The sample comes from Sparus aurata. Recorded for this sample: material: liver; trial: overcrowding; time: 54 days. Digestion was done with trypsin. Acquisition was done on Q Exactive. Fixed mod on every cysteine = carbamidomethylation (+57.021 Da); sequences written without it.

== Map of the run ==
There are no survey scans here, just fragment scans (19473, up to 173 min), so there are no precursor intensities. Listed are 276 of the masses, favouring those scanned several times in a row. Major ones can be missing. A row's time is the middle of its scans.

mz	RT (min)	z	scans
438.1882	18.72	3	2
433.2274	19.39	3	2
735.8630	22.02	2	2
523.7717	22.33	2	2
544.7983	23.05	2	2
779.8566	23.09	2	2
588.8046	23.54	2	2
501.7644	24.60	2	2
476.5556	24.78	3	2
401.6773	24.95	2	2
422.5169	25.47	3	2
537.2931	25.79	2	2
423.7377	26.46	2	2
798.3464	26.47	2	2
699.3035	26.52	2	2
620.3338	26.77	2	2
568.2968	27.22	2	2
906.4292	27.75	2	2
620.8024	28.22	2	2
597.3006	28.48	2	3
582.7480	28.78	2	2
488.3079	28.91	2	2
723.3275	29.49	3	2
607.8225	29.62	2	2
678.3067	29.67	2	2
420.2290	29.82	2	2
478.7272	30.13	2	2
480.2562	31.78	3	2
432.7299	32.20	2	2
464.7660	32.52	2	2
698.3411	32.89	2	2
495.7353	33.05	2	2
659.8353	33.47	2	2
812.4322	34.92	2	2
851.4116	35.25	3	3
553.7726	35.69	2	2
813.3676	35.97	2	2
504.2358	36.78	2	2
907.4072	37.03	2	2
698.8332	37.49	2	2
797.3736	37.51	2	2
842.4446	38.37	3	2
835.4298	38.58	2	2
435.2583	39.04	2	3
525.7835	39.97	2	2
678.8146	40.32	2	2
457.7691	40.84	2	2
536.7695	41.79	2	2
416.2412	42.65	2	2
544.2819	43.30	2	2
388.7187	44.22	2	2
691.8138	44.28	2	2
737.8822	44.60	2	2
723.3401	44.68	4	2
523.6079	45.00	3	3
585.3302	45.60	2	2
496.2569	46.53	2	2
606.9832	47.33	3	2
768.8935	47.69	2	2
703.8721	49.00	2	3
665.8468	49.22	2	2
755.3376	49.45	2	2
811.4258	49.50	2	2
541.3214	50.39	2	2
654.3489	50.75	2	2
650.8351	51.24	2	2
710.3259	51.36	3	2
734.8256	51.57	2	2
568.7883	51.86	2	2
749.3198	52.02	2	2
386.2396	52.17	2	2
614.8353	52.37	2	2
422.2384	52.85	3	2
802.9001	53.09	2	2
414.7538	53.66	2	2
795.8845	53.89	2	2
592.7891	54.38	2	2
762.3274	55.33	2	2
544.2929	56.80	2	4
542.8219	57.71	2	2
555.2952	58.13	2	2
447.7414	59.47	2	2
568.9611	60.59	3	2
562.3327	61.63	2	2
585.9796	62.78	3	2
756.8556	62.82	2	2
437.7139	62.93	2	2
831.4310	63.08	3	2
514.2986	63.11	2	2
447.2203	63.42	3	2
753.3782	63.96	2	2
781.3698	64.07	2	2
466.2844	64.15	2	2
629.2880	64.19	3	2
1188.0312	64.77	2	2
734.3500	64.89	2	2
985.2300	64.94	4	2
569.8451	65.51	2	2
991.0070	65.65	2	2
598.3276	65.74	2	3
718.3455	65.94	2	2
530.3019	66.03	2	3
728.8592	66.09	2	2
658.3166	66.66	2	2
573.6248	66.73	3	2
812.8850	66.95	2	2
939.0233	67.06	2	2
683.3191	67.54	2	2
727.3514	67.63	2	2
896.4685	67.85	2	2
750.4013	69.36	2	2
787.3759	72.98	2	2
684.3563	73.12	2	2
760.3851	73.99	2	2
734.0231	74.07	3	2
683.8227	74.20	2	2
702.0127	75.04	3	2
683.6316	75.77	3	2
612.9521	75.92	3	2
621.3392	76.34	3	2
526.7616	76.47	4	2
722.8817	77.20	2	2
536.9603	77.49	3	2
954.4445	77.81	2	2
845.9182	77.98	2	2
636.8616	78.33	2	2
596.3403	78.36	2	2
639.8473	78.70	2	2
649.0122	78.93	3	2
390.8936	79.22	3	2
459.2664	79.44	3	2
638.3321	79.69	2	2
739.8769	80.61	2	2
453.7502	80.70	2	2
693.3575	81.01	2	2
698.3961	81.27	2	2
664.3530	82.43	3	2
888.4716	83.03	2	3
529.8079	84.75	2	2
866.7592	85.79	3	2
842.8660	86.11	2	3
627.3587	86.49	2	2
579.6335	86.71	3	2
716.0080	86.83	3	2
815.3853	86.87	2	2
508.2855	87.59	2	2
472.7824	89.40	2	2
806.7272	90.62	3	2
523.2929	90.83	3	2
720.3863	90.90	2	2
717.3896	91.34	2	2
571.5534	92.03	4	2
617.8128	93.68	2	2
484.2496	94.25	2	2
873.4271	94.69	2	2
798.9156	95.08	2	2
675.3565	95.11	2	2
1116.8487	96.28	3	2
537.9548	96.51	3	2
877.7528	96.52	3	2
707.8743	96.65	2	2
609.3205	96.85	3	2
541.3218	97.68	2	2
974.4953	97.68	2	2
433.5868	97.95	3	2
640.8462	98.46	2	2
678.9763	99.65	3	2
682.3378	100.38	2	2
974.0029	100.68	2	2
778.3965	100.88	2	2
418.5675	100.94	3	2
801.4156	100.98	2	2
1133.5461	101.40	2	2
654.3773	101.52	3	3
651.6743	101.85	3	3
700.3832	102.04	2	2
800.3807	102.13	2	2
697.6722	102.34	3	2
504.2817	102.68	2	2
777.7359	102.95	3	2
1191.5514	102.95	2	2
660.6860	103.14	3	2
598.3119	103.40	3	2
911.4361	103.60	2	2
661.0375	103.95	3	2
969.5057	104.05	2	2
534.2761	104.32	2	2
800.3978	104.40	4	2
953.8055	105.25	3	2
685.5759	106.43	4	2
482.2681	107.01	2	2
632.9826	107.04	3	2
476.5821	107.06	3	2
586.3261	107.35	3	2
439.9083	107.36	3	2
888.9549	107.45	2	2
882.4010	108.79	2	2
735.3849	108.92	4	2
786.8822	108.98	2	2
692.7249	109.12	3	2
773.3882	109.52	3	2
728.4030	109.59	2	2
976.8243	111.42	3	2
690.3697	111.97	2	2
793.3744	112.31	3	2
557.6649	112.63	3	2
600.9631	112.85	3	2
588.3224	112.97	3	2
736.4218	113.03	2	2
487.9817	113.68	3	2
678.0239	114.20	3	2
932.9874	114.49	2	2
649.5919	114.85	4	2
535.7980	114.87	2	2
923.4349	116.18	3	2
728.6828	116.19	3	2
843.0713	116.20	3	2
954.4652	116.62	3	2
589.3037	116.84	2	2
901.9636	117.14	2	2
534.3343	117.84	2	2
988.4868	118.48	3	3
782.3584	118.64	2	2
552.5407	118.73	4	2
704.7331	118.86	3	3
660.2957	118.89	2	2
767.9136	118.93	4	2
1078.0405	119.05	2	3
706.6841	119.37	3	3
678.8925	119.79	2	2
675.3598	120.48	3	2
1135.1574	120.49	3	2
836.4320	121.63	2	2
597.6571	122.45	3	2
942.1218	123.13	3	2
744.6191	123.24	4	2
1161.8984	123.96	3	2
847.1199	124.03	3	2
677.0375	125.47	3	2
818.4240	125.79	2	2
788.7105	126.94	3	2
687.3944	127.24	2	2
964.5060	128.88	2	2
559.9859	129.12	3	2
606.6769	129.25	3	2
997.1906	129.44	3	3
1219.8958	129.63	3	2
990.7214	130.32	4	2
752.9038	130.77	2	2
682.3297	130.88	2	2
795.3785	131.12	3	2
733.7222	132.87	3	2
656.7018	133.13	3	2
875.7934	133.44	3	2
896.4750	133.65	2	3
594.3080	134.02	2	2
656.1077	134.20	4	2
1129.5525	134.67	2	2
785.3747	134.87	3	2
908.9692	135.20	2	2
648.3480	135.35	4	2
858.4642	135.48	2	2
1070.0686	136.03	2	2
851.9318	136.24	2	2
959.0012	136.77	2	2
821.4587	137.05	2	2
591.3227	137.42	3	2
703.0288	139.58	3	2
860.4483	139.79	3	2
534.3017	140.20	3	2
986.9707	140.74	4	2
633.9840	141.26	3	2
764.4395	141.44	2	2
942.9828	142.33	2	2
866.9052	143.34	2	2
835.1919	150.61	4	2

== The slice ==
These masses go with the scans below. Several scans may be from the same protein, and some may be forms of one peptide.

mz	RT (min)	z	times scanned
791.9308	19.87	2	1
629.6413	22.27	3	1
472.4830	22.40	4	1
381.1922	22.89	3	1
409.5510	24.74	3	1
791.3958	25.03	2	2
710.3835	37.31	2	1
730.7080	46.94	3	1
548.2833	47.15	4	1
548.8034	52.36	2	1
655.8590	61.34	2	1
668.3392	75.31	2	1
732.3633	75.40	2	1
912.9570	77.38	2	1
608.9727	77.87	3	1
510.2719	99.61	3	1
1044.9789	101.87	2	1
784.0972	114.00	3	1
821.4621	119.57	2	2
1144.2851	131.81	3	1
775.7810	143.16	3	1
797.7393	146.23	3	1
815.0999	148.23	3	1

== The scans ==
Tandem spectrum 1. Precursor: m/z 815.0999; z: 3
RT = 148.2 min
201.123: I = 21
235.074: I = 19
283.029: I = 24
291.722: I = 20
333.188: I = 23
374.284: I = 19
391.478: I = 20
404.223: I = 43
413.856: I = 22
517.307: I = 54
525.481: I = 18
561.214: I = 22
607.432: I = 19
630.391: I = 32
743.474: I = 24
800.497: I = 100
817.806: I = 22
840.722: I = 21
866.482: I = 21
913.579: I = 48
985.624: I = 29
Candidate peptides:
- VTNTPGVVSDATADMALGLLLASAR, probability 90%
Matched peaks:
201.123: I = 21 = b2
235.074: I = 19 = none
283.029: I = 24 = none
291.722: I = 20 = none
333.188: I = 23 = y3
374.284: I = 19 = none
391.478: I = 20 = none
404.223: I = 43 = y4
413.856: I = 22 = none
517.307: I = 54 = y5
525.481: I = 18 = none
561.214: I = 22 = none
607.432: I = 19 = none
630.391: I = 32 = y6
743.474: I = 24 = y7
800.497: I = 100 = y8
817.806: I = 22 = none
840.722: I = 21 = none
866.482: I = 21 = none
913.579: I = 48 = y9
985.624: I = 29 = none

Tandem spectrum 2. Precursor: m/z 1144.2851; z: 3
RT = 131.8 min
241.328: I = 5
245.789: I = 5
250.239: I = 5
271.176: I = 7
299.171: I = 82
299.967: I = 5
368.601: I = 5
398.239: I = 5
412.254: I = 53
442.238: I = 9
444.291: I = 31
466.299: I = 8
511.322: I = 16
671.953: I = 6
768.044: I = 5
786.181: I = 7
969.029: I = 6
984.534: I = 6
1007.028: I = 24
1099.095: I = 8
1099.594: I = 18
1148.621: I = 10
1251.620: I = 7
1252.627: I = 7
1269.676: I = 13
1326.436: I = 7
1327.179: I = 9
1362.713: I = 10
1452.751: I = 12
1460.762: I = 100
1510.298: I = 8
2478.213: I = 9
Candidate peptides:
- NLALVPVADNQVALPSSSGVGAMVRPVTGADVGIR, probability 90%
Matched peaks:
241.328: I = 5 = none
245.789: I = 5 = none
250.239: I = 5 = none
271.176: I = 7 = a3
299.171: I = 82 = b3
299.967: I = 5 = none
368.601: I = 5 = none
398.239: I = 5 = none
412.254: I = 53 = b4
442.238: I = 9 = none
444.291: I = 31 = y4
466.299: I = 8 = none
511.322: I = 16 = b5
671.953: I = 6 = none
768.044: I = 5 = none
786.181: I = 7 = none
969.029: I = 6 = none
984.534: I = 6 = y10
1007.028: I = 24 = y21 2+
1099.095: I = 8 = y23 2+
1099.594: I = 18 = y23 2+ iso1
1148.621: I = 10 = y24 2+
1251.620: I = 7 = none
1252.627: I = 7 = none
1269.676: I = 13 = y26 2+
1326.436: I = 7 = none
1327.179: I = 9 = y27 2+
1362.713: I = 10 = y28 2+
1452.751: I = 12 = none
1460.762: I = 100 = y30 2+
1510.298: I = 8 = y31 2+
2478.213: I = 9 = none

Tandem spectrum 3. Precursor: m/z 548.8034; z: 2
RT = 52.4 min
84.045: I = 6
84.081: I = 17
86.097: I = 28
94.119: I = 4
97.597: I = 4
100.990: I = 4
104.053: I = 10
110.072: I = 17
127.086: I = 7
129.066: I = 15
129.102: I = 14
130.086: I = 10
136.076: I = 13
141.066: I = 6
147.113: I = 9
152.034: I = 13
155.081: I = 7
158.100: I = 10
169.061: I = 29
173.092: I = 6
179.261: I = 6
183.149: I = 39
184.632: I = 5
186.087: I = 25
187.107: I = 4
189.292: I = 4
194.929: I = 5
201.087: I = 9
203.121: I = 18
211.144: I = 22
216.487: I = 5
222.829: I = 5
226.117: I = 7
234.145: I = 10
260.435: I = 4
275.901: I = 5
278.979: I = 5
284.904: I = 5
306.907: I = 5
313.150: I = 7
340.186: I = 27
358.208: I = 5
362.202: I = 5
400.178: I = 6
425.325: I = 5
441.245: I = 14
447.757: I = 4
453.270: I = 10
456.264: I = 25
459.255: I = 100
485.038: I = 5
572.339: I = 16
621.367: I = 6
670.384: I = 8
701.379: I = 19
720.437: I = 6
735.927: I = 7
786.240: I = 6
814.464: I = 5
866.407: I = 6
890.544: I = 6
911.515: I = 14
Candidate peptides:
- GQPLEIPGASK, probability 99%
Matched peaks:
84.045: I = 6 = immonium E-H2O
84.081: I = 17 = immonium K-NH3
86.097: I = 28 = immonium L/I
94.119: I = 4 = none
97.597: I = 4 = none
100.990: I = 4 = none
104.053: I = 10 = none
110.072: I = 17 = none
127.086: I = 7 = internal PG-CO
129.066: I = 15 = internal GA
129.102: I = 14 = y1-H2O
130.086: I = 10 = y1-NH3
136.076: I = 13 = none
141.066: I = 6 = none
147.113: I = 9 = y1
152.034: I = 13 = none
155.081: I = 7 = internal PG
158.100: I = 10 = none
169.061: I = 29 = b2-NH3
173.092: I = 6 = none
179.261: I = 6 = none
183.149: I = 39 = internal PL-CO
184.632: I = 5 = none
186.087: I = 25 = b2
187.107: I = 4 = none
189.292: I = 4 = none
194.929: I = 5 = none
201.087: I = 9 = none
203.121: I = 18 = none
211.144: I = 22 = internal PL
216.487: I = 5 = none
222.829: I = 5 = none
226.117: I = 7 = internal QP
234.145: I = 10 = y2
260.435: I = 4 = none
275.901: I = 5 = none
278.979: I = 5 = none
284.904: I = 5 = none
306.907: I = 5 = none
313.150: I = 7 = internal PGAS
340.186: I = 27 = internal PLE
358.208: I = 5 = none
362.202: I = 5 = y4
400.178: I = 6 = none
425.325: I = 5 = none
441.245: I = 14 = y5-H2O
447.757: I = 4 = none
453.270: I = 10 = internal PLEI
456.264: I = 25 = y9 2+
459.255: I = 100 = y5
485.038: I = 5 = none
572.339: I = 16 = y6
621.367: I = 6 = none
670.384: I = 8 = none
701.379: I = 19 = y7
720.437: I = 6 = none
735.927: I = 7 = none
786.240: I = 6 = none
814.464: I = 5 = y8
866.407: I = 6 = none
890.544: I = 6 = none
911.515: I = 14 = y9

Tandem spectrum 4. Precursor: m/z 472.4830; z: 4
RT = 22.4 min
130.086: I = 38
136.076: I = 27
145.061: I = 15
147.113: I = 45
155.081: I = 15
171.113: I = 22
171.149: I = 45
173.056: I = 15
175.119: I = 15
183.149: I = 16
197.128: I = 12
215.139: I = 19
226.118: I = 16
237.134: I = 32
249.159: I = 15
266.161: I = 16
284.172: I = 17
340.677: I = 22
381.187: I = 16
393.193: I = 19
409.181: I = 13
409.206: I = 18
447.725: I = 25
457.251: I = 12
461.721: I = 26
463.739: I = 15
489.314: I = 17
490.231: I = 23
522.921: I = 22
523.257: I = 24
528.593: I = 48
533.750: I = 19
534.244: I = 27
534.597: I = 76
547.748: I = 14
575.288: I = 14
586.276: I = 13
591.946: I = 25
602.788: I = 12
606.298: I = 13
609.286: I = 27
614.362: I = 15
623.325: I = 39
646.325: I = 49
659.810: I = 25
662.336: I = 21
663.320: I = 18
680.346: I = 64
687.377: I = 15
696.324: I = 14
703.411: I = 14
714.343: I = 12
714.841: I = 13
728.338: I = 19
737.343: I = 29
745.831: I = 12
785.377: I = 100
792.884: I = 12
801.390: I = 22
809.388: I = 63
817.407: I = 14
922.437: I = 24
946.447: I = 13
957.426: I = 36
Candidate peptides:
- IGDPLDRSTDHGPQNHK, probability 99%
Matched peaks:
130.086: I = 38 = y1-NH3
136.076: I = 27 = none
145.061: I = 15 = none
147.113: I = 45 = y1
155.081: I = 15 = none
171.113: I = 22 = b2
171.149: I = 45 = none
173.056: I = 15 = none
175.119: I = 15 = none
183.149: I = 16 = none
197.128: I = 12 = none
215.139: I = 19 = none
226.118: I = 16 = none
237.134: I = 32 = none
249.159: I = 15 = none
266.161: I = 16 = y2-H2O
284.172: I = 17 = y2
340.677: I = 22 = y6 2+
381.187: I = 16 = y3-NH3
393.193: I = 19 = none
409.181: I = 13 = none
409.206: I = 18 = y7 2+
447.725: I = 25 = none
457.251: I = 12 = none
461.721: I = 26 = none
463.739: I = 15 = none
489.314: I = 17 = none
490.231: I = 23 = none
522.921: I = 22 = none
523.257: I = 24 = none
528.593: I = 48 = none
533.750: I = 19 = none
534.244: I = 27 = none
534.597: I = 76 = y14 3+
547.748: I = 14 = none
575.288: I = 14 = none
586.276: I = 13 = none
591.946: I = 25 = y16 3+
602.788: I = 12 = none
606.298: I = 13 = y5-NH3
609.286: I = 27 = none
614.362: I = 15 = none
623.325: I = 39 = y5
646.325: I = 49 = none
659.810: I = 25 = none
662.336: I = 21 = none
663.320: I = 18 = y6-NH3
680.346: I = 64 = y6
687.377: I = 15 = none
696.324: I = 14 = y12 2+
703.411: I = 14 = none
714.343: I = 12 = none
714.841: I = 13 = none
728.338: I = 19 = none
737.343: I = 29 = none
745.831: I = 12 = none
785.377: I = 100 = none
792.884: I = 12 = y14-NH3 2+
801.390: I = 22 = y14 2+
809.388: I = 63 = none
817.407: I = 14 = y7
922.437: I = 24 = none
946.447: I = 13 = none
957.426: I = 36 = none

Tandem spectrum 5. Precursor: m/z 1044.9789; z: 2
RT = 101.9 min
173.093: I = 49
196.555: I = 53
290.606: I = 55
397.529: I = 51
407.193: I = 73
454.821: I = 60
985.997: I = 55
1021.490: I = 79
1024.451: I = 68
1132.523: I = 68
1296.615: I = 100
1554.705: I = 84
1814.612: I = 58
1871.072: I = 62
Candidate peptides:
- DKYQEEFQNFQQELDK, probability 90%
Matched peaks:
173.093: I = 49 = none
196.555: I = 53 = none
290.606: I = 55 = none
397.529: I = 51 = none
407.193: I = 73 = b3
454.821: I = 60 = none
985.997: I = 55 = none
1021.490: I = 79 = y8
1024.451: I = 68 = none
1132.523: I = 68 = y9-NH3
1296.615: I = 100 = y10
1554.705: I = 84 = y12
1814.612: I = 58 = none
1871.072: I = 62 = none

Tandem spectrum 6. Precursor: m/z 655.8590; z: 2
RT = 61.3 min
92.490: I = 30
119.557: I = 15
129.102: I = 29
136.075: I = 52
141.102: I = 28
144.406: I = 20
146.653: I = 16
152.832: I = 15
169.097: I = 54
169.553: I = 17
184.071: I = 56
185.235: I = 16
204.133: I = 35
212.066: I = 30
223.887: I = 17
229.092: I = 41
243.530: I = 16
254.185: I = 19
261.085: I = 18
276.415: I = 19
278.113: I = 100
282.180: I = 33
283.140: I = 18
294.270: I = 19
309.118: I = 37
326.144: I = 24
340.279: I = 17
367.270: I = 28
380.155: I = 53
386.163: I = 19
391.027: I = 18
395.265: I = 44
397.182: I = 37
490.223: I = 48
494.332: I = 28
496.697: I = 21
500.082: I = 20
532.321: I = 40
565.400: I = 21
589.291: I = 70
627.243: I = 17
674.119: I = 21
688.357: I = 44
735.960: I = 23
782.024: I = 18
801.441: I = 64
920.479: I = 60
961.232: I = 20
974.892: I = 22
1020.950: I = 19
Candidate peptides:
- NNPAILVVGNN(deam)GK, probability 95%
Matched peaks:
92.490: I = 30 = none
119.557: I = 15 = none
129.102: I = 29 = y1-H2O
136.075: I = 52 = none
141.102: I = 28 = none
144.406: I = 20 = none
146.653: I = 16 = none
152.832: I = 15 = none
169.097: I = 54 = none
169.553: I = 17 = none
184.071: I = 56 = none
185.235: I = 16 = none
204.133: I = 35 = y2
212.066: I = 30 = b2-NH3
223.887: I = 17 = none
229.092: I = 41 = b2
243.530: I = 16 = none
254.185: I = 19 = none
261.085: I = 18 = none
276.415: I = 19 = none
278.113: I = 100 = none
282.180: I = 33 = internal PAI
283.140: I = 18 = internal NPA
294.270: I = 19 = none
309.118: I = 37 = b3-NH3
326.144: I = 24 = b3
340.279: I = 17 = none
367.270: I = 28 = none
380.155: I = 53 = b4-NH3
386.163: I = 19 = internal VGNN(deam)
391.027: I = 18 = none
395.265: I = 44 = internal PAIL
397.182: I = 37 = b4
490.223: I = 48 = y5
494.332: I = 28 = internal PAILV
496.697: I = 21 = none
500.082: I = 20 = none
532.321: I = 40 = none
565.400: I = 21 = none
589.291: I = 70 = y6
627.243: I = 17 = none
674.119: I = 21 = none
688.357: I = 44 = y7
735.960: I = 23 = none
782.024: I = 18 = none
801.441: I = 64 = y8
920.479: I = 60 = none
961.232: I = 20 = none
974.892: I = 22 = none
1020.950: I = 19 = none

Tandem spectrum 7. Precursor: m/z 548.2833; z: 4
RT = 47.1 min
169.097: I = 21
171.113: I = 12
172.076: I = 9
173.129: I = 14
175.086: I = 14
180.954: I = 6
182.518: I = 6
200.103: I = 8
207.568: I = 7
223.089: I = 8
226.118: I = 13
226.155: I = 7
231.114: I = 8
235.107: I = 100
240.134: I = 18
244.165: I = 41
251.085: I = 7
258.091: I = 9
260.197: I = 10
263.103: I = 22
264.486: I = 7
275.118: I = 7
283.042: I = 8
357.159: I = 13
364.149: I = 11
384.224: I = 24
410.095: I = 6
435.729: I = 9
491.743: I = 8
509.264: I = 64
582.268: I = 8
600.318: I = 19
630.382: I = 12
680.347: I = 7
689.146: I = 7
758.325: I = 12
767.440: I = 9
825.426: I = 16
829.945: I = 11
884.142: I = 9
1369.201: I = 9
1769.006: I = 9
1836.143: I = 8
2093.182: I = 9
Candidate peptides:
- DFTPAAAQVAHQKPQPCVPK, probability 90%
Matched peaks:
169.097: I = 21 = none
171.113: I = 12 = none
172.076: I = 9 = none
173.129: I = 14 = none
175.086: I = 14 = none
180.954: I = 6 = none
182.518: I = 6 = none
200.103: I = 8 = none
207.568: I = 7 = none
223.089: I = 8 = none
226.118: I = 13 = none
226.155: I = 7 = y2-H2O
231.114: I = 8 = none
235.107: I = 100 = a2
240.134: I = 18 = internal PAA
244.165: I = 41 = y2
251.085: I = 7 = none
258.091: I = 9 = none
260.197: I = 10 = none
263.103: I = 22 = b2
264.486: I = 7 = none
275.118: I = 7 = none
283.042: I = 8 = none
357.159: I = 13 = internal PCV
364.149: I = 11 = b3
384.224: I = 24 = none
410.095: I = 6 = none
435.729: I = 9 = none
491.743: I = 8 = none
509.264: I = 64 = none
582.268: I = 8 = internal PQPCV
600.318: I = 19 = y5
630.382: I = 12 = none
680.347: I = 7 = none
689.146: I = 7 = none
758.325: I = 12 = none
767.440: I = 9 = none
825.426: I = 16 = y7
829.945: I = 11 = y15 2+
884.142: I = 9 = none
1369.201: I = 9 = none
1769.006: I = 9 = none
1836.143: I = 8 = none
2093.182: I = 9 = none

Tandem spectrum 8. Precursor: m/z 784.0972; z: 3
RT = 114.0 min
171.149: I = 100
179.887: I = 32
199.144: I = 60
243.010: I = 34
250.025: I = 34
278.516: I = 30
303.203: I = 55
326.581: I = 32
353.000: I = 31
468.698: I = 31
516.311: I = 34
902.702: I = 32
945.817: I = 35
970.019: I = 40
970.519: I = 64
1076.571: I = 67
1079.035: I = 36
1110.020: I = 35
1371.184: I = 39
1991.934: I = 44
Candidate peptides:
- VVVNGGVGIDHLDVPYINSVGVK, probability 60%
Matched peaks:
171.149: I = 100 = a2
179.887: I = 32 = none
199.144: I = 60 = b2
243.010: I = 34 = none
250.025: I = 34 = none
278.516: I = 30 = none
303.203: I = 55 = y3
326.581: I = 32 = none
353.000: I = 31 = none
468.698: I = 31 = none
516.311: I = 34 = none
902.702: I = 32 = none
945.817: I = 35 = none
970.019: I = 40 = y19 2+
970.519: I = 64 = y19 2+ iso1
1076.571: I = 67 = y21 2+
1079.035: I = 36 = none
1110.020: I = 35 = none
1371.184: I = 39 = none
1991.934: I = 44 = none

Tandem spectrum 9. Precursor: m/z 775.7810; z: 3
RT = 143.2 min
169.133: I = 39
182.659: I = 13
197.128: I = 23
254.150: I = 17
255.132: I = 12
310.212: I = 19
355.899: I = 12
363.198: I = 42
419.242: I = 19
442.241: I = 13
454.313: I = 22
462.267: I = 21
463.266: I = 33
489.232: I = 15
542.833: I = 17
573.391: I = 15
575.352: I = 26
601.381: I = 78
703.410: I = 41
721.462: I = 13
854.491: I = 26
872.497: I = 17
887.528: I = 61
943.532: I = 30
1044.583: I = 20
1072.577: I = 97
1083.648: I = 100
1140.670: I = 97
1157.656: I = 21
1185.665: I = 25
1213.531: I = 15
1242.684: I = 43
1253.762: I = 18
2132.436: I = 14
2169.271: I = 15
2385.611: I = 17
Candidate peptides:
- RVVVFPSSAELGPVLAQLVTSR, probability 99%
Matched peaks:
169.133: I = 39 = internal PV-CO
182.659: I = 13 = none
197.128: I = 23 = internal PV
254.150: I = 17 = internal GPV
255.132: I = 12 = none
310.212: I = 19 = internal PVL
355.899: I = 12 = none
363.198: I = 42 = y3
419.242: I = 19 = none
442.241: I = 13 = none
454.313: I = 22 = b4
462.267: I = 21 = y4
463.266: I = 33 = b9-H2O 2+
489.232: I = 15 = none
542.833: I = 17 = none
573.391: I = 15 = none
575.352: I = 26 = y5
601.381: I = 78 = b5
703.410: I = 41 = y6
721.462: I = 13 = none
854.491: I = 26 = b8-H2O
872.497: I = 17 = b8
887.528: I = 61 = y8
943.532: I = 30 = b9
1044.583: I = 20 = a10
1072.577: I = 97 = b10
1083.648: I = 100 = y10
1140.670: I = 97 = y11
1157.656: I = 21 = none
1185.665: I = 25 = b11
1213.531: I = 15 = none
1242.684: I = 43 = b12
1253.762: I = 18 = y12
2132.436: I = 14 = none
2169.271: I = 15 = none
2385.611: I = 17 = none

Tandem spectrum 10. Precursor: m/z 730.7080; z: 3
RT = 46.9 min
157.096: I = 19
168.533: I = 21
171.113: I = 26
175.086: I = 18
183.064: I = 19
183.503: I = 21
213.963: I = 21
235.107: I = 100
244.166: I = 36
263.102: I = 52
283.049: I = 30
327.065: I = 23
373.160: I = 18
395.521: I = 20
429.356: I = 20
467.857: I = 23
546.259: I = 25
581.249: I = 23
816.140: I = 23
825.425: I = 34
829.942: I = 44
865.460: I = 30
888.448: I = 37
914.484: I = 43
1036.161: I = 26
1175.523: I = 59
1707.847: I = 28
Same neutral mass as scan 7, at another charge and at about the same time. The peaks in common include that scan's b2, y2, y7 and y15 2+.
Candidate peptides:
- DFTPAAAQVAHQKPQPCVPK, probability 90%
Matched peaks:
157.096: I = 19 = none
168.533: I = 21 = none
171.113: I = 26 = none
175.086: I = 18 = none
183.064: I = 19 = none
183.503: I = 21 = none
213.963: I = 21 = none
235.107: I = 100 = a2
244.166: I = 36 = y2
263.102: I = 52 = b2
283.049: I = 30 = none
327.065: I = 23 = none
373.160: I = 18 = none
395.521: I = 20 = none
429.356: I = 20 = none
467.857: I = 23 = none
546.259: I = 25 = none
581.249: I = 23 = none
816.140: I = 23 = none
825.425: I = 34 = y7
829.942: I = 44 = y15 2+
865.460: I = 30 = y16 2+
888.448: I = 37 = none
914.484: I = 43 = none
1036.161: I = 26 = none
1175.523: I = 59 = none
1707.847: I = 28 = none

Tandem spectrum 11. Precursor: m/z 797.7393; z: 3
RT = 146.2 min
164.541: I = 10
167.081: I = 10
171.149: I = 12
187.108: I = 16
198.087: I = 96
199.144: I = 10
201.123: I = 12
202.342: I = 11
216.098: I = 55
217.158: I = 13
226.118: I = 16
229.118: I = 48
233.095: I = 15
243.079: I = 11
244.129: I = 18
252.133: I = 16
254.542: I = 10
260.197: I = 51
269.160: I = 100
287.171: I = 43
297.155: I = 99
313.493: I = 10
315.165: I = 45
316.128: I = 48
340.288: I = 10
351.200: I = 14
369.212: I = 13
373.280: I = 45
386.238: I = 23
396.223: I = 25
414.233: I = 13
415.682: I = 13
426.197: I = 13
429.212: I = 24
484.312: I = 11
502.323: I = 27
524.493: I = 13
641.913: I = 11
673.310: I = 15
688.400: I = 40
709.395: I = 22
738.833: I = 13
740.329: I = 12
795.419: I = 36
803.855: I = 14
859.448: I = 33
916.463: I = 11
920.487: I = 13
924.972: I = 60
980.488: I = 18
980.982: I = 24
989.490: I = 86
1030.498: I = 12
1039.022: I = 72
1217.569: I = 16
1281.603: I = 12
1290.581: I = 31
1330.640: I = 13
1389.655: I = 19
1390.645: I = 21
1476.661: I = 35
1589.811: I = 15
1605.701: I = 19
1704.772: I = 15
Candidate peptides:
- AGSVVEMQGDEMTRVIWELIK, probability 99%
Matched peaks:
164.541: I = 10 = none
167.081: I = 10 = none
171.149: I = 12 = internal VV-CO
187.108: I = 16 = internal SV
198.087: I = 96 = b3-H2O
199.144: I = 10 = internal VV
201.123: I = 12 = internal VE-CO
202.342: I = 11 = none
216.098: I = 55 = b3
217.158: I = 13 = none
226.118: I = 16 = internal GSV-H2O
229.118: I = 48 = internal VE
233.095: I = 15 = internal MT
243.079: I = 11 = none
244.129: I = 18 = internal GSV
252.133: I = 16 = none
254.542: I = 10 = none
260.197: I = 51 = y2
269.160: I = 100 = none
287.171: I = 43 = a4
297.155: I = 99 = b4-H2O
313.493: I = 10 = none
315.165: I = 45 = b4
316.128: I = 48 = internal WE
340.288: I = 10 = none
351.200: I = 14 = none
369.212: I = 13 = none
373.280: I = 45 = y3
386.238: I = 23 = a5
396.223: I = 25 = b5-H2O
414.233: I = 13 = b5
415.682: I = 13 = none
426.197: I = 13 = none
429.212: I = 24 = internal IWE
484.312: I = 11 = y4-H2O
502.323: I = 27 = y4
524.493: I = 13 = none
641.913: I = 11 = none
673.310: I = 15 = none
688.400: I = 40 = y5
709.395: I = 22 = y11 2+
738.833: I = 13 = none
740.329: I = 12 = none
795.419: I = 36 = y13 2+
803.855: I = 14 = none
859.448: I = 33 = y14 2+
916.463: I = 11 = y15-NH3 2+
920.487: I = 13 = none
924.972: I = 60 = y15 2+
980.488: I = 18 = y16-H2O 2+
980.982: I = 24 = y16-NH3 2+
989.490: I = 86 = y16 2+
1030.498: I = 12 = none
1039.022: I = 72 = y17 2+
1217.569: I = 16 = none
1281.603: I = 12 = none
1290.581: I = 31 = none
1330.640: I = 13 = none
1389.655: I = 19 = none
1390.645: I = 21 = none
1476.661: I = 35 = none
1589.811: I = 15 = none
1605.701: I = 19 = none
1704.772: I = 15 = none

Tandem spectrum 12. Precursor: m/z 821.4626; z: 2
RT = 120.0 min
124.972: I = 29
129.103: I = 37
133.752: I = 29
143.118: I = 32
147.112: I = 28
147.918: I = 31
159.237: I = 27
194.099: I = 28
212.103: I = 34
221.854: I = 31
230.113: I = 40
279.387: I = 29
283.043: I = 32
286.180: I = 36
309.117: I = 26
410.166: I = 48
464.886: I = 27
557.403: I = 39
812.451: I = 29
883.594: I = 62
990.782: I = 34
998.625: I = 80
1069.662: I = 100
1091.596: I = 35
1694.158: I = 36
Candidate peptides:
- QTNTQADGVGIIALLK, probability 90%
Matched peaks:
124.972: I = 29 = none
129.103: I = 37 = y1-H2O
133.752: I = 29 = none
143.118: I = 32 = none
147.112: I = 28 = y1
147.918: I = 31 = none
159.237: I = 27 = none
194.099: I = 28 = none
212.103: I = 34 = b2-H2O
221.854: I = 31 = none
230.113: I = 40 = b2
279.387: I = 29 = none
283.043: I = 32 = none
286.180: I = 36 = none
309.117: I = 26 = none
410.166: I = 48 = none
464.886: I = 27 = none
557.403: I = 39 = y5
812.451: I = 29 = prec-H2O 2+
883.594: I = 62 = y9
990.782: I = 34 = none
998.625: I = 80 = y10
1069.662: I = 100 = y11
1091.596: I = 35 = none
1694.158: I = 36 = none

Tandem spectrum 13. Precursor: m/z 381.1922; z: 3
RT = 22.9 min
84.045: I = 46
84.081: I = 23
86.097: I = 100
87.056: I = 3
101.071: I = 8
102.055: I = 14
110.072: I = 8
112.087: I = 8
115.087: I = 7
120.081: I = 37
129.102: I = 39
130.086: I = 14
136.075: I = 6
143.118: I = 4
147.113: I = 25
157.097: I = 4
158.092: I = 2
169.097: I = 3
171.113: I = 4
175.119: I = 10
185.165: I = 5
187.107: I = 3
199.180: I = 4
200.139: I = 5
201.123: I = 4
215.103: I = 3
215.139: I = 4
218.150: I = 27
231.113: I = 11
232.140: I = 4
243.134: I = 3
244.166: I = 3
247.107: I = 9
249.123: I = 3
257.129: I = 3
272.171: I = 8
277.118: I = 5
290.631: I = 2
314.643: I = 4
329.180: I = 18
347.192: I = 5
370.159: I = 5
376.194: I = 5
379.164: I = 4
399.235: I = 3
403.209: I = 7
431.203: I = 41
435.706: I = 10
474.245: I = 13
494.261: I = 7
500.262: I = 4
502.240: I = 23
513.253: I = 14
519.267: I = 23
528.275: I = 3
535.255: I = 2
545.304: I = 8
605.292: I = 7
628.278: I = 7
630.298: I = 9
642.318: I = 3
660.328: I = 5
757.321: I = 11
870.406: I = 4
Candidate peptides:
- EYRAQFEAK, probability 99%
Matched peaks:
84.045: I = 46 = immonium E-H2O
84.081: I = 23 = immonium K-NH3
86.097: I = 100 = none
87.056: I = 3 = none
101.071: I = 8 = immonium Q
102.055: I = 14 = a1
110.072: I = 8 = none
112.087: I = 8 = immonium R-NH3
115.087: I = 7 = none
120.081: I = 37 = immonium F
129.102: I = 39 = y1-H2O
130.086: I = 14 = y1-NH3
136.075: I = 6 = immonium Y
143.118: I = 4 = none
147.113: I = 25 = y1
157.097: I = 4 = none
158.092: I = 2 = none
169.097: I = 3 = none
171.113: I = 4 = none
175.119: I = 10 = none
185.165: I = 5 = none
187.107: I = 3 = none
199.180: I = 4 = none
200.139: I = 5 = y2-H2O
201.123: I = 4 = y2-NH3
215.103: I = 3 = none
215.139: I = 4 = none
218.150: I = 27 = y2
231.113: I = 11 = none
232.140: I = 4 = none
243.134: I = 3 = none
244.166: I = 3 = none
247.107: I = 9 = none
249.123: I = 3 = none
257.129: I = 3 = none
272.171: I = 8 = none
277.118: I = 5 = none
290.631: I = 2 = none
314.643: I = 4 = none
329.180: I = 18 = y3-H2O
347.192: I = 5 = y3
370.159: I = 5 = none
376.194: I = 5 = none
379.164: I = 4 = none
399.235: I = 3 = none
403.209: I = 7 = none
431.203: I = 41 = b3-H2O
435.706: I = 10 = none
474.245: I = 13 = none
494.261: I = 7 = y4
500.262: I = 4 = none
502.240: I = 23 = b4-H2O
513.253: I = 14 = none
519.267: I = 23 = internal YRAQ
528.275: I = 3 = none
535.255: I = 2 = none
545.304: I = 8 = none
605.292: I = 7 = y5-NH3
628.278: I = 7 = none
630.298: I = 9 = b5-H2O
642.318: I = 3 = none
660.328: I = 5 = none
757.321: I = 11 = none
870.406: I = 4 = none

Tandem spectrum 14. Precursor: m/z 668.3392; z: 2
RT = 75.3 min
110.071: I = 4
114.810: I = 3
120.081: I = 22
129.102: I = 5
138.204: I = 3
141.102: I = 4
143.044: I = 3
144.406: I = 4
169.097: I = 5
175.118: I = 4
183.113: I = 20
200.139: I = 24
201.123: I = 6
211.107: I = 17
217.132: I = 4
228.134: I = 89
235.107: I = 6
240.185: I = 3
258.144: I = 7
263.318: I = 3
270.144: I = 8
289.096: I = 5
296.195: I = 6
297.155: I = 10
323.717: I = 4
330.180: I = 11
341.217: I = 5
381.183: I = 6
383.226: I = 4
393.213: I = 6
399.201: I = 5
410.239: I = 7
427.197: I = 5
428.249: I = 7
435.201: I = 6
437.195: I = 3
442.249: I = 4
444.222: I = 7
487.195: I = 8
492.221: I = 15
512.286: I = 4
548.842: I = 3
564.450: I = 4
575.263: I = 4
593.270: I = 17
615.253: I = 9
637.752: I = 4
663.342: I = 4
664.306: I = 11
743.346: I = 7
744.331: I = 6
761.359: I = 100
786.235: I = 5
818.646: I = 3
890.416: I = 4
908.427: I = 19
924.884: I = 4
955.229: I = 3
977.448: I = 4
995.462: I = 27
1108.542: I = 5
Candidate peptides:
- LNISFPATGCQK, probability 99%
Matched peaks:
110.071: I = 4 = none
114.810: I = 3 = none
120.081: I = 22 = immonium F
129.102: I = 5 = y1-H2O
138.204: I = 3 = none
141.102: I = 4 = internal PA-CO
143.044: I = 3 = none
144.406: I = 4 = none
169.097: I = 5 = internal PA
175.118: I = 4 = none
183.113: I = 20 = internal IS-H2O
200.139: I = 24 = a2
201.123: I = 6 = internal IS
211.107: I = 17 = b2-NH3
217.132: I = 4 = none
228.134: I = 89 = b2
235.107: I = 6 = internal SF
240.185: I = 3 = none
258.144: I = 7 = y2-NH3
263.318: I = 3 = none
270.144: I = 8 = internal PAT
289.096: I = 5 = internal CQ
296.195: I = 6 = none
297.155: I = 10 = none
323.717: I = 4 = none
330.180: I = 11 = none
341.217: I = 5 = b3
381.183: I = 6 = y7 2+
383.226: I = 4 = none
393.213: I = 6 = none
399.201: I = 5 = none
410.239: I = 7 = b4-H2O
427.197: I = 5 = none
428.249: I = 7 = b4
435.201: I = 6 = y3
437.195: I = 3 = none
442.249: I = 4 = none
444.222: I = 7 = none
487.195: I = 8 = internal PATGC
492.221: I = 15 = y4
512.286: I = 4 = none
548.842: I = 3 = none
564.450: I = 4 = none
575.263: I = 4 = y5-H2O
593.270: I = 17 = y5
615.253: I = 9 = internal PATGCQ
637.752: I = 4 = none
663.342: I = 4 = none
664.306: I = 11 = y6
743.346: I = 7 = y7-H2O
744.331: I = 6 = y7-NH3
761.359: I = 100 = y7
786.235: I = 5 = none
818.646: I = 3 = none
890.416: I = 4 = y8-H2O
908.427: I = 19 = y8
924.884: I = 4 = none
955.229: I = 3 = none
977.448: I = 4 = y9-H2O
995.462: I = 27 = y9
1108.542: I = 5 = y10

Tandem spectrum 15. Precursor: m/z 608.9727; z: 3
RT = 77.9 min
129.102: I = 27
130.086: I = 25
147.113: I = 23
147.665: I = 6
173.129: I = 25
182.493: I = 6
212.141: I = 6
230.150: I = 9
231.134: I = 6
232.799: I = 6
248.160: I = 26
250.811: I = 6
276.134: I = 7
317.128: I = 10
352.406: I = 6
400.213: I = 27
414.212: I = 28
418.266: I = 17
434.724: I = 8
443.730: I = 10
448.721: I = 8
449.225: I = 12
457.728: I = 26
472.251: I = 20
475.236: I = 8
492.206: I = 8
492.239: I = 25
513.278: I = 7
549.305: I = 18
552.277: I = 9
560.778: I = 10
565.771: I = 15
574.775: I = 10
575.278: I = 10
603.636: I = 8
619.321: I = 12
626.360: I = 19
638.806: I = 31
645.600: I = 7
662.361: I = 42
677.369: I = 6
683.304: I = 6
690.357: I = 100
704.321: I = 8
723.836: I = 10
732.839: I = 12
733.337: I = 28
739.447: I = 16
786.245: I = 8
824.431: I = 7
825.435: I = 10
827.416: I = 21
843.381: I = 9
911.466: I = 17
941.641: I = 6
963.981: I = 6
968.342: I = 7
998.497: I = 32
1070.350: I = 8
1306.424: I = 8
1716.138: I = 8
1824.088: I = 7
Candidate peptides:
- SIRDFAHSSFQMGLTK, probability 99%
Matched peaks:
129.102: I = 27 = y1-H2O
130.086: I = 25 = y1-NH3
147.113: I = 23 = y1
147.665: I = 6 = none
173.129: I = 25 = a2
182.493: I = 6 = none
212.141: I = 6 = none
230.150: I = 9 = y2-H2O
231.134: I = 6 = y2-NH3
232.799: I = 6 = none
248.160: I = 26 = y2
250.811: I = 6 = none
276.134: I = 7 = internal FQ
317.128: I = 10 = internal QMG
352.406: I = 6 = none
400.213: I = 27 = none
414.212: I = 28 = b7 2+
418.266: I = 17 = y4
434.724: I = 8 = none
443.730: I = 10 = none
448.721: I = 8 = b8-H2O 2+
449.225: I = 12 = none
457.728: I = 26 = b8 2+
472.251: I = 20 = b4
475.236: I = 8 = none
492.206: I = 8 = none
492.239: I = 25 = b9-H2O 2+
513.278: I = 7 = none
549.305: I = 18 = y5
552.277: I = 9 = none
560.778: I = 10 = none
565.771: I = 15 = b10-H2O 2+
574.775: I = 10 = b10 2+
575.278: I = 10 = b10 2+ iso1
603.636: I = 8 = none
619.321: I = 12 = b5
626.360: I = 19 = none
638.806: I = 31 = b11 2+
645.600: I = 7 = none
662.361: I = 42 = a6
677.369: I = 6 = y6
683.304: I = 6 = none
690.357: I = 100 = b6
704.321: I = 8 = b12 2+
723.836: I = 10 = b13-H2O 2+
732.839: I = 12 = b13 2+
733.337: I = 28 = none
739.447: I = 16 = none
786.245: I = 8 = none
824.431: I = 7 = y7
825.435: I = 10 = none
827.416: I = 21 = b7
843.381: I = 9 = none
911.466: I = 17 = y8
941.641: I = 6 = none
963.981: I = 6 = none
968.342: I = 7 = none
998.497: I = 32 = y9
1070.350: I = 8 = none
1306.424: I = 8 = none
1716.138: I = 8 = none
1824.088: I = 7 = none

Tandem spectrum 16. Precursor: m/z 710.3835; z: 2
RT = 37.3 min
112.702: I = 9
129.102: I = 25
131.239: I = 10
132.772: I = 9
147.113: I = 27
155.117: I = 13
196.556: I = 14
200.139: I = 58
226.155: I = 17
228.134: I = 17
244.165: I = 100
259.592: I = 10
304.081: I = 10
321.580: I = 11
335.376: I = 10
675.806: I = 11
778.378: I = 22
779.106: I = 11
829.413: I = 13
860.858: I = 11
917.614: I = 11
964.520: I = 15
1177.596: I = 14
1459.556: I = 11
Candidate peptides:
- NIVEGHQIAVDPK, probability 90%
Matched peaks:
112.702: I = 9 = none
129.102: I = 25 = y1-H2O
131.239: I = 10 = none
132.772: I = 9 = none
147.113: I = 27 = y1
155.117: I = 13 = none
196.556: I = 14 = none
200.139: I = 58 = a2
226.155: I = 17 = y2-H2O
228.134: I = 17 = b2
244.165: I = 100 = y2
259.592: I = 10 = none
304.081: I = 10 = none
321.580: I = 11 = none
335.376: I = 10 = none
675.806: I = 11 = none
778.378: I = 22 = b7
779.106: I = 11 = none
829.413: I = 13 = none
860.858: I = 11 = none
917.614: I = 11 = none
964.520: I = 15 = y9
1177.596: I = 14 = none
1459.556: I = 11 = none

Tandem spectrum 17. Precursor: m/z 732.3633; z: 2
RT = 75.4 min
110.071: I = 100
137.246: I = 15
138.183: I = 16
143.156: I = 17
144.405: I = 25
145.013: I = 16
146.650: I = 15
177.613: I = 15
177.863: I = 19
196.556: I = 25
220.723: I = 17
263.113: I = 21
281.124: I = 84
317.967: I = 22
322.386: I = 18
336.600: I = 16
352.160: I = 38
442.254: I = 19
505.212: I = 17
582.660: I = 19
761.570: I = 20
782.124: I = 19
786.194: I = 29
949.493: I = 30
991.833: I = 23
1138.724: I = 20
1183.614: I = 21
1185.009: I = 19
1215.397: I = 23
Candidate peptides:
- (ac)-THAYPFLSTEQK, probability 90%
Matched peaks:
110.071: I = 100 = immonium H
137.246: I = 15 = none
138.183: I = 16 = none
143.156: I = 17 = none
144.405: I = 25 = none
145.013: I = 16 = none
146.650: I = 15 = none
177.613: I = 15 = none
177.863: I = 19 = none
196.556: I = 25 = none
220.723: I = 17 = none
263.113: I = 21 = b2-H2O
281.124: I = 84 = b2
317.967: I = 22 = none
322.386: I = 18 = none
336.600: I = 16 = none
352.160: I = 38 = b3
442.254: I = 19 = none
505.212: I = 17 = none
582.660: I = 19 = none
761.570: I = 20 = none
782.124: I = 19 = none
786.194: I = 29 = none
949.493: I = 30 = y8
991.833: I = 23 = none
1138.724: I = 20 = none
1183.614: I = 21 = y10
1185.009: I = 19 = none
1215.397: I = 23 = none

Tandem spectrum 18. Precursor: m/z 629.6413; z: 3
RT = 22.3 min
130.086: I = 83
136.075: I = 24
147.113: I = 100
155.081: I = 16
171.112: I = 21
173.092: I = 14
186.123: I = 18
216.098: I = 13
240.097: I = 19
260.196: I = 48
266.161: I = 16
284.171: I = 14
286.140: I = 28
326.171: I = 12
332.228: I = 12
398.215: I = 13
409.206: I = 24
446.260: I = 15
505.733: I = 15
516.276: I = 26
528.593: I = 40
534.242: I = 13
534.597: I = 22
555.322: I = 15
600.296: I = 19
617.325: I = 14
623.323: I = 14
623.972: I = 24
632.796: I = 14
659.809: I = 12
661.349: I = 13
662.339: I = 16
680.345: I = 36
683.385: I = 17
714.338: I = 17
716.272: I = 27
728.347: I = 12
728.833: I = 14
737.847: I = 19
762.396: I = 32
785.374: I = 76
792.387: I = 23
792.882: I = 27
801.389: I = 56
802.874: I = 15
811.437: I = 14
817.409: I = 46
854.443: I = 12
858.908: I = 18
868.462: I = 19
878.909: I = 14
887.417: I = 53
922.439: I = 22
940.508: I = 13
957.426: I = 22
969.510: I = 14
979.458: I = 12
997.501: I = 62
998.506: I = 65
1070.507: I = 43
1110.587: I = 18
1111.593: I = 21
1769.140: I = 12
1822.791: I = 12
Same neutral mass as scan 4, in a different charge state and at about the same time. Recurring here: scan 4's y1, y2, y5, y6, y7, y7 2+, y14 2+ and y14 3+.
Candidate peptides:
- IGDPLDRSTDHGPQNHK, probability 99%
Matched peaks:
130.086: I = 83 = y1-NH3
136.075: I = 24 = none
147.113: I = 100 = y1
155.081: I = 16 = internal GP
171.112: I = 21 = b2
173.092: I = 14 = none
186.123: I = 18 = none
216.098: I = 13 = none
240.097: I = 19 = none
260.196: I = 48 = none
266.161: I = 16 = y2-H2O
284.171: I = 14 = y2
286.140: I = 28 = b3
326.171: I = 12 = internal DPL
332.228: I = 12 = none
398.215: I = 13 = y3
409.206: I = 24 = y7 2+
446.260: I = 15 = none
505.733: I = 15 = none
516.276: I = 26 = none
528.593: I = 40 = none
534.242: I = 13 = none
534.597: I = 22 = y14 3+
555.322: I = 15 = none
600.296: I = 19 = none
617.325: I = 14 = none
623.323: I = 14 = y5
623.972: I = 24 = prec-NH3 3+
632.796: I = 14 = b12 2+
659.809: I = 12 = none
661.349: I = 13 = none
662.339: I = 16 = none
680.345: I = 36 = y6
683.385: I = 17 = none
714.338: I = 17 = none
716.272: I = 27 = none
728.347: I = 12 = none
728.833: I = 14 = none
737.847: I = 19 = none
762.396: I = 32 = none
785.374: I = 76 = none
792.387: I = 23 = y14-H2O 2+
792.882: I = 27 = y14-NH3 2+
801.389: I = 56 = y14 2+
802.874: I = 15 = none
811.437: I = 14 = none
817.409: I = 46 = y7
854.443: I = 12 = b8
858.908: I = 18 = y15 2+
868.462: I = 19 = none
878.909: I = 14 = y16-NH3 2+
887.417: I = 53 = y16 2+
922.439: I = 22 = none
940.508: I = 13 = none
957.426: I = 22 = none
969.510: I = 14 = none
979.458: I = 12 = none
997.501: I = 62 = none
998.506: I = 65 = none
1070.507: I = 43 = b10
1110.587: I = 18 = none
1111.593: I = 21 = none
1769.140: I = 12 = none
1822.791: I = 12 = none

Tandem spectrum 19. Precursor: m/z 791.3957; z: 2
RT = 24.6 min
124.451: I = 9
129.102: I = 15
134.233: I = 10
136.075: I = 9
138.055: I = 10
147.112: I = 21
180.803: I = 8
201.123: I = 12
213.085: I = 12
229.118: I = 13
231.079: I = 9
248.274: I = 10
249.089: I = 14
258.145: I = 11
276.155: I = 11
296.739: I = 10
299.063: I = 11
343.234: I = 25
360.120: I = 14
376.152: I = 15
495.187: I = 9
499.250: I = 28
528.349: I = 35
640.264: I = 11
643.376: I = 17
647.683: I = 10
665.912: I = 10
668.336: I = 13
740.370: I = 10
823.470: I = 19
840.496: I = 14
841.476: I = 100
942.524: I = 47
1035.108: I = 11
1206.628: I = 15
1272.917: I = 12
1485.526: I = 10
Candidate peptides:
- VEM(ox)TYTPTN(deam)GKPVK, probability 99%
Matched peaks:
124.451: I = 9 = none
129.102: I = 15 = y1-H2O
134.233: I = 10 = none
136.075: I = 9 = immonium Y
138.055: I = 10 = none
147.112: I = 21 = y1
180.803: I = 8 = none
201.123: I = 12 = a2
213.085: I = 12 = none
229.118: I = 13 = b2
231.079: I = 9 = internal M(ox)T-H2O
248.274: I = 10 = none
249.089: I = 14 = internal M(ox)T
258.145: I = 11 = none
276.155: I = 11 = none
296.739: I = 10 = none
299.063: I = 11 = none
343.234: I = 25 = y3
360.120: I = 14 = none
376.152: I = 15 = b3
495.187: I = 9 = none
499.250: I = 28 = internal PTN(deam)GK
528.349: I = 35 = y5
640.264: I = 11 = b5
643.376: I = 17 = y6
647.683: I = 10 = none
665.912: I = 10 = none
668.336: I = 13 = y12-H2O 2+
740.370: I = 10 = none
823.470: I = 19 = y8-H2O
840.496: I = 14 = none
841.476: I = 100 = y8
942.524: I = 47 = y9
1035.108: I = 11 = none
1206.628: I = 15 = y11
1272.917: I = 12 = none
1485.526: I = 10 = none

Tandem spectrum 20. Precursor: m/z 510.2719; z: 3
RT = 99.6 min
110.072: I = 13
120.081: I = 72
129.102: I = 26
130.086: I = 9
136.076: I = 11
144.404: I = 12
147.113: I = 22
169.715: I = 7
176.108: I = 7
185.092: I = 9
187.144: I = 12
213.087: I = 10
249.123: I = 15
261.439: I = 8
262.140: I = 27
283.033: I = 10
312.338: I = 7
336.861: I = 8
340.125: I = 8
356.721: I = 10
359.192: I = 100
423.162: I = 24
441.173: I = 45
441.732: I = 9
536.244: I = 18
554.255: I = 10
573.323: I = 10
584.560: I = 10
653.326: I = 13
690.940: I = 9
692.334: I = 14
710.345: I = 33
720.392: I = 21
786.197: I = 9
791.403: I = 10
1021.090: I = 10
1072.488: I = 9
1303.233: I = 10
Candidate peptides:
- DSHTIVGVFTIPDK, probability 99%
Matched peaks:
110.072: I = 13 = immonium H
120.081: I = 72 = immonium F
129.102: I = 26 = y1-H2O
130.086: I = 9 = y1-NH3
136.076: I = 11 = none
144.404: I = 12 = none
147.113: I = 22 = y1
169.715: I = 7 = none
176.108: I = 7 = none
185.092: I = 9 = internal PD-CO
187.144: I = 12 = none
213.087: I = 10 = internal PD
249.123: I = 15 = internal FT
261.439: I = 8 = none
262.140: I = 27 = y2
283.033: I = 10 = none
312.338: I = 7 = none
336.861: I = 8 = none
340.125: I = 8 = b3
356.721: I = 10 = none
359.192: I = 100 = y3
423.162: I = 24 = b4-H2O
441.173: I = 45 = b4
441.732: I = 9 = none
536.244: I = 18 = b5-H2O
554.255: I = 10 = b5
573.323: I = 10 = y5
584.560: I = 10 = none
653.326: I = 13 = b6
690.940: I = 9 = none
692.334: I = 14 = b7-H2O
710.345: I = 33 = b7
720.392: I = 21 = y6
786.197: I = 9 = none
791.403: I = 10 = b8-H2O
1021.090: I = 10 = none
1072.488: I = 9 = none
1303.233: I = 10 = none

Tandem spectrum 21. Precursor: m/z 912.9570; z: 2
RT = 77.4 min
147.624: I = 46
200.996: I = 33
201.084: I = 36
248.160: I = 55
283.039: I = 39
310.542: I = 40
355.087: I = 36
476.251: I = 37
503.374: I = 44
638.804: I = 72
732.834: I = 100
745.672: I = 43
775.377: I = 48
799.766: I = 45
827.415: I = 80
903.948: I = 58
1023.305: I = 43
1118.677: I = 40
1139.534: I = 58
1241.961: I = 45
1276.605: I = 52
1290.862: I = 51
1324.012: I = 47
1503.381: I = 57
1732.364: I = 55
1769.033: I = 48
The same neutral mass as scan 15, in a different charge state and at about the same time. Recurring here: that scan's b7, b11 2+, b13 2+ and y2.
Candidate peptides:
- SIRDFAHSSFQMGLTK, probability 90%
Matched peaks:
147.624: I = 46 = none
200.996: I = 33 = none
201.084: I = 36 = none
248.160: I = 55 = y2
283.039: I = 39 = none
310.542: I = 40 = none
355.087: I = 36 = none
476.251: I = 37 = none
503.374: I = 44 = none
638.804: I = 72 = b11 2+
732.834: I = 100 = b13 2+
745.672: I = 43 = none
775.377: I = 48 = none
799.766: I = 45 = none
827.415: I = 80 = b7
903.948: I = 58 = prec-H2O 2+
1023.305: I = 43 = none
1118.677: I = 40 = none
1139.534: I = 58 = none
1241.961: I = 45 = none
1276.605: I = 52 = b11
1290.862: I = 51 = none
1324.012: I = 47 = none
1503.381: I = 57 = none
1732.364: I = 55 = none
1769.033: I = 48 = none

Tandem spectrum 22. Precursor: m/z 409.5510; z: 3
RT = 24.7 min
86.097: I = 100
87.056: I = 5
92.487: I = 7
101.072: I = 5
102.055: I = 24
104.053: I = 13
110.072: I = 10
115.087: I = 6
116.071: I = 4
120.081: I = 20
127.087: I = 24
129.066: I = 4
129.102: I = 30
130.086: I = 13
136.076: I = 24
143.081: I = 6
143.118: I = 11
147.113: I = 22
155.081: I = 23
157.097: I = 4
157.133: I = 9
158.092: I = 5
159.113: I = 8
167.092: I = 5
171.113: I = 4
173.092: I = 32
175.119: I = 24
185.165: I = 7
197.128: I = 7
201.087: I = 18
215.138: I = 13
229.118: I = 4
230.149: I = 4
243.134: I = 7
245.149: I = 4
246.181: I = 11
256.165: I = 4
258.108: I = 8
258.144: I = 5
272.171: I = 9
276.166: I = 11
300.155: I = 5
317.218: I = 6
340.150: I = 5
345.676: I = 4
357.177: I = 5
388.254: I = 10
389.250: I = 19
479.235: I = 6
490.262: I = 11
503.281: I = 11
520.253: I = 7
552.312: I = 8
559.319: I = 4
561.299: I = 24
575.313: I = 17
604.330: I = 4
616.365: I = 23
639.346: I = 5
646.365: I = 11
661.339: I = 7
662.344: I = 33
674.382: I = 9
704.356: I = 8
Candidate peptides:
- KETGATSYLTR, probability 99%
Matched peaks:
86.097: I = 100 = immonium L/I
87.056: I = 5 = none
92.487: I = 7 = none
101.072: I = 5 = none
102.055: I = 24 = immonium E
104.053: I = 13 = none
110.072: I = 10 = none
115.087: I = 6 = none
116.071: I = 4 = none
120.081: I = 20 = none
127.087: I = 24 = none
129.066: I = 4 = none
129.102: I = 30 = none
130.086: I = 13 = none
136.076: I = 24 = immonium Y
143.081: I = 6 = none
143.118: I = 11 = none
147.113: I = 22 = none
155.081: I = 23 = none
157.097: I = 4 = none
157.133: I = 9 = none
158.092: I = 5 = y1-NH3
159.113: I = 8 = none
167.092: I = 5 = none
171.113: I = 4 = none
173.092: I = 32 = none
175.119: I = 24 = y1
185.165: I = 7 = none
197.128: I = 7 = none
201.087: I = 18 = none
215.138: I = 13 = none
229.118: I = 4 = none
230.149: I = 4 = a2
243.134: I = 7 = none
245.149: I = 4 = none
246.181: I = 11 = none
256.165: I = 4 = none
258.108: I = 8 = none
258.144: I = 5 = b2
272.171: I = 9 = none
276.166: I = 11 = y2
300.155: I = 5 = none
317.218: I = 6 = none
340.150: I = 5 = none
345.676: I = 4 = none
357.177: I = 5 = none
388.254: I = 10 = none
389.250: I = 19 = y3
479.235: I = 6 = none
490.262: I = 11 = none
503.281: I = 11 = none
520.253: I = 7 = none
552.312: I = 8 = y4
559.319: I = 4 = none
561.299: I = 24 = none
575.313: I = 17 = none
604.330: I = 4 = none
616.365: I = 23 = none
639.346: I = 5 = y5
646.365: I = 11 = none
661.339: I = 7 = none
662.344: I = 33 = none
674.382: I = 9 = none
704.356: I = 8 = none

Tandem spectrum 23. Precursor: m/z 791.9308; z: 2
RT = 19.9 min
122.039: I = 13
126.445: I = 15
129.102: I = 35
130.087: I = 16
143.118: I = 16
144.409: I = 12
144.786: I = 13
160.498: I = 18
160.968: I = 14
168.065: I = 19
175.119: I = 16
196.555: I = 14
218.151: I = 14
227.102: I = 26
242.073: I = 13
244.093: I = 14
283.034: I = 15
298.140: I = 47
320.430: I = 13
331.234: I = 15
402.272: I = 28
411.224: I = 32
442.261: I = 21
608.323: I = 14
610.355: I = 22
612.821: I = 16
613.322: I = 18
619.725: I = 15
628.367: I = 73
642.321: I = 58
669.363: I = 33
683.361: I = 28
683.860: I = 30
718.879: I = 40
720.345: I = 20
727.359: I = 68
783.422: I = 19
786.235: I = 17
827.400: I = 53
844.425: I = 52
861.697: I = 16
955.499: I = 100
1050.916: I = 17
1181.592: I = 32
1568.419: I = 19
Candidate peptides:
- AVAREDANKPEALAK, probability 99%
Matched peaks:
122.039: I = 13 = none
126.445: I = 15 = none
129.102: I = 35 = y1-H2O
130.087: I = 16 = y1-NH3
143.118: I = 16 = a2
144.409: I = 12 = none
144.786: I = 13 = none
160.498: I = 18 = none
160.968: I = 14 = none
168.065: I = 19 = none
175.119: I = 16 = none
196.555: I = 14 = none
218.151: I = 14 = y2
227.102: I = 26 = internal PE
242.073: I = 13 = none
244.093: I = 14 = none
283.034: I = 15 = none
298.140: I = 47 = internal PEA
320.430: I = 13 = none
331.234: I = 15 = y3
402.272: I = 28 = y4
411.224: I = 32 = internal PEAL
442.261: I = 21 = none
608.323: I = 14 = none
610.355: I = 22 = y6-H2O
612.821: I = 16 = none
613.322: I = 18 = none
619.725: I = 15 = none
628.367: I = 73 = y6
642.321: I = 58 = b6
669.363: I = 33 = none
683.361: I = 28 = b13 2+
683.860: I = 30 = b13 2+ iso1
718.879: I = 40 = b14 2+
720.345: I = 20 = none
727.359: I = 68 = none
783.422: I = 19 = prec-NH3 2+
786.235: I = 17 = none
827.400: I = 53 = b8
844.425: I = 52 = none
861.697: I = 16 = none
955.499: I = 100 = b9
1050.916: I = 17 = none
1181.592: I = 32 = b11
1568.419: I = 19 = none

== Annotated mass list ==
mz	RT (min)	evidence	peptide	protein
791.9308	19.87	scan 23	AVAREDANKPEALAK	HNRNPA0
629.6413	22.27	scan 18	IGDPLDRSTDHGPQNHK	ALDH1L1
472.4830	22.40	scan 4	IGDPLDRSTDHGPQNHK	ALDH1L1
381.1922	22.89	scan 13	EYRAQFEAK	IDH1
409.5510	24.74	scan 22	KETGATSYLTR	TPP2
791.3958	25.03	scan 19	VEM(ox)TYTPTN(deam)GKPVK	IDH1
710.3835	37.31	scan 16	NIVEGHQIAVDPK	Zgc:136493 (A0A671TRR3)
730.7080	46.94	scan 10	DFTPAAAQVAHQKPQPCVPK	DAP
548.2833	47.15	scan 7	DFTPAAAQVAHQKPQPCVPK	DAP
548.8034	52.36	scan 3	GQPLEIPGASK	ALDH1L1
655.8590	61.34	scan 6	NNPAILVVGNN(deam)GK	LMAN1
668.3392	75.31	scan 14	LNISFPATGCQK	RPS6
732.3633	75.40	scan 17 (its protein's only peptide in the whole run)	(ac)-THAYPFLSTEQK	ALDOA (rests on one peptide)
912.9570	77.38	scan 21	SIRDFAHSSFQMGLTK	IDH1
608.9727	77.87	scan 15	SIRDFAHSSFQMGLTK	IDH1
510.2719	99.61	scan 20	DSHTIVGVFTIPDK	ALDH1L1
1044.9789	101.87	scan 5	DKYQEEFQNFQQELDK	LMAN1
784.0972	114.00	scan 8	VVVNGGVGIDHLDVPYINSVGVK (uncertain)	Zgc:136493 (A0A671TRR3), if the peptide is right
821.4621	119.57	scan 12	QTNTQADGVGIIALLK	NUDT5
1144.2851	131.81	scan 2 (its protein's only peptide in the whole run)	NLALVPVADNQVALPSSSGVGAMVRPVTGADVGIR	sdcbp2 (rests on one peptide)
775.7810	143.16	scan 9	RVVVFPSSAELGPVLAQLVTSR	PGLS
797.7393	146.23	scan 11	AGSVVEMQGDEMTRVIWELIK	IDH1
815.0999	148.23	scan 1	VTNTPGVVSDATADMALGLLLASAR	Zgc:136493 (A0A671TRR3)

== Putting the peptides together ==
- Scans 1 and 16: 2 peptides of Zgc:136493 (LOC115579478, A0A671TRR3). These scans cover residues 137-174 of its 366 residues. Scan 8 may belong here too.
- Scans 3, 4, 18 and 20: 3 peptides of Aldehyde dehydrogenase 1 family member L1 (ALDH1L1, A0A671UEE5). These scans cover residues 42-55, 278-288 and 784-800 of its 950 residues.
- Scans 5 and 6: 2 peptides of Lectin, mannose-binding, 1 (LMAN1, A0A671VHL7). These scans cover residues 163-175 and 289-304 of its 515 residues.
- Scans 11, 13, 15, 19 and 21: 4 peptides of Isocitrate dehydrogenase [NADP] (IDH1, A0A671YFF8). These scans cover residues 13-33, 158-171, 193-208 and 239-247 of its 420 residues.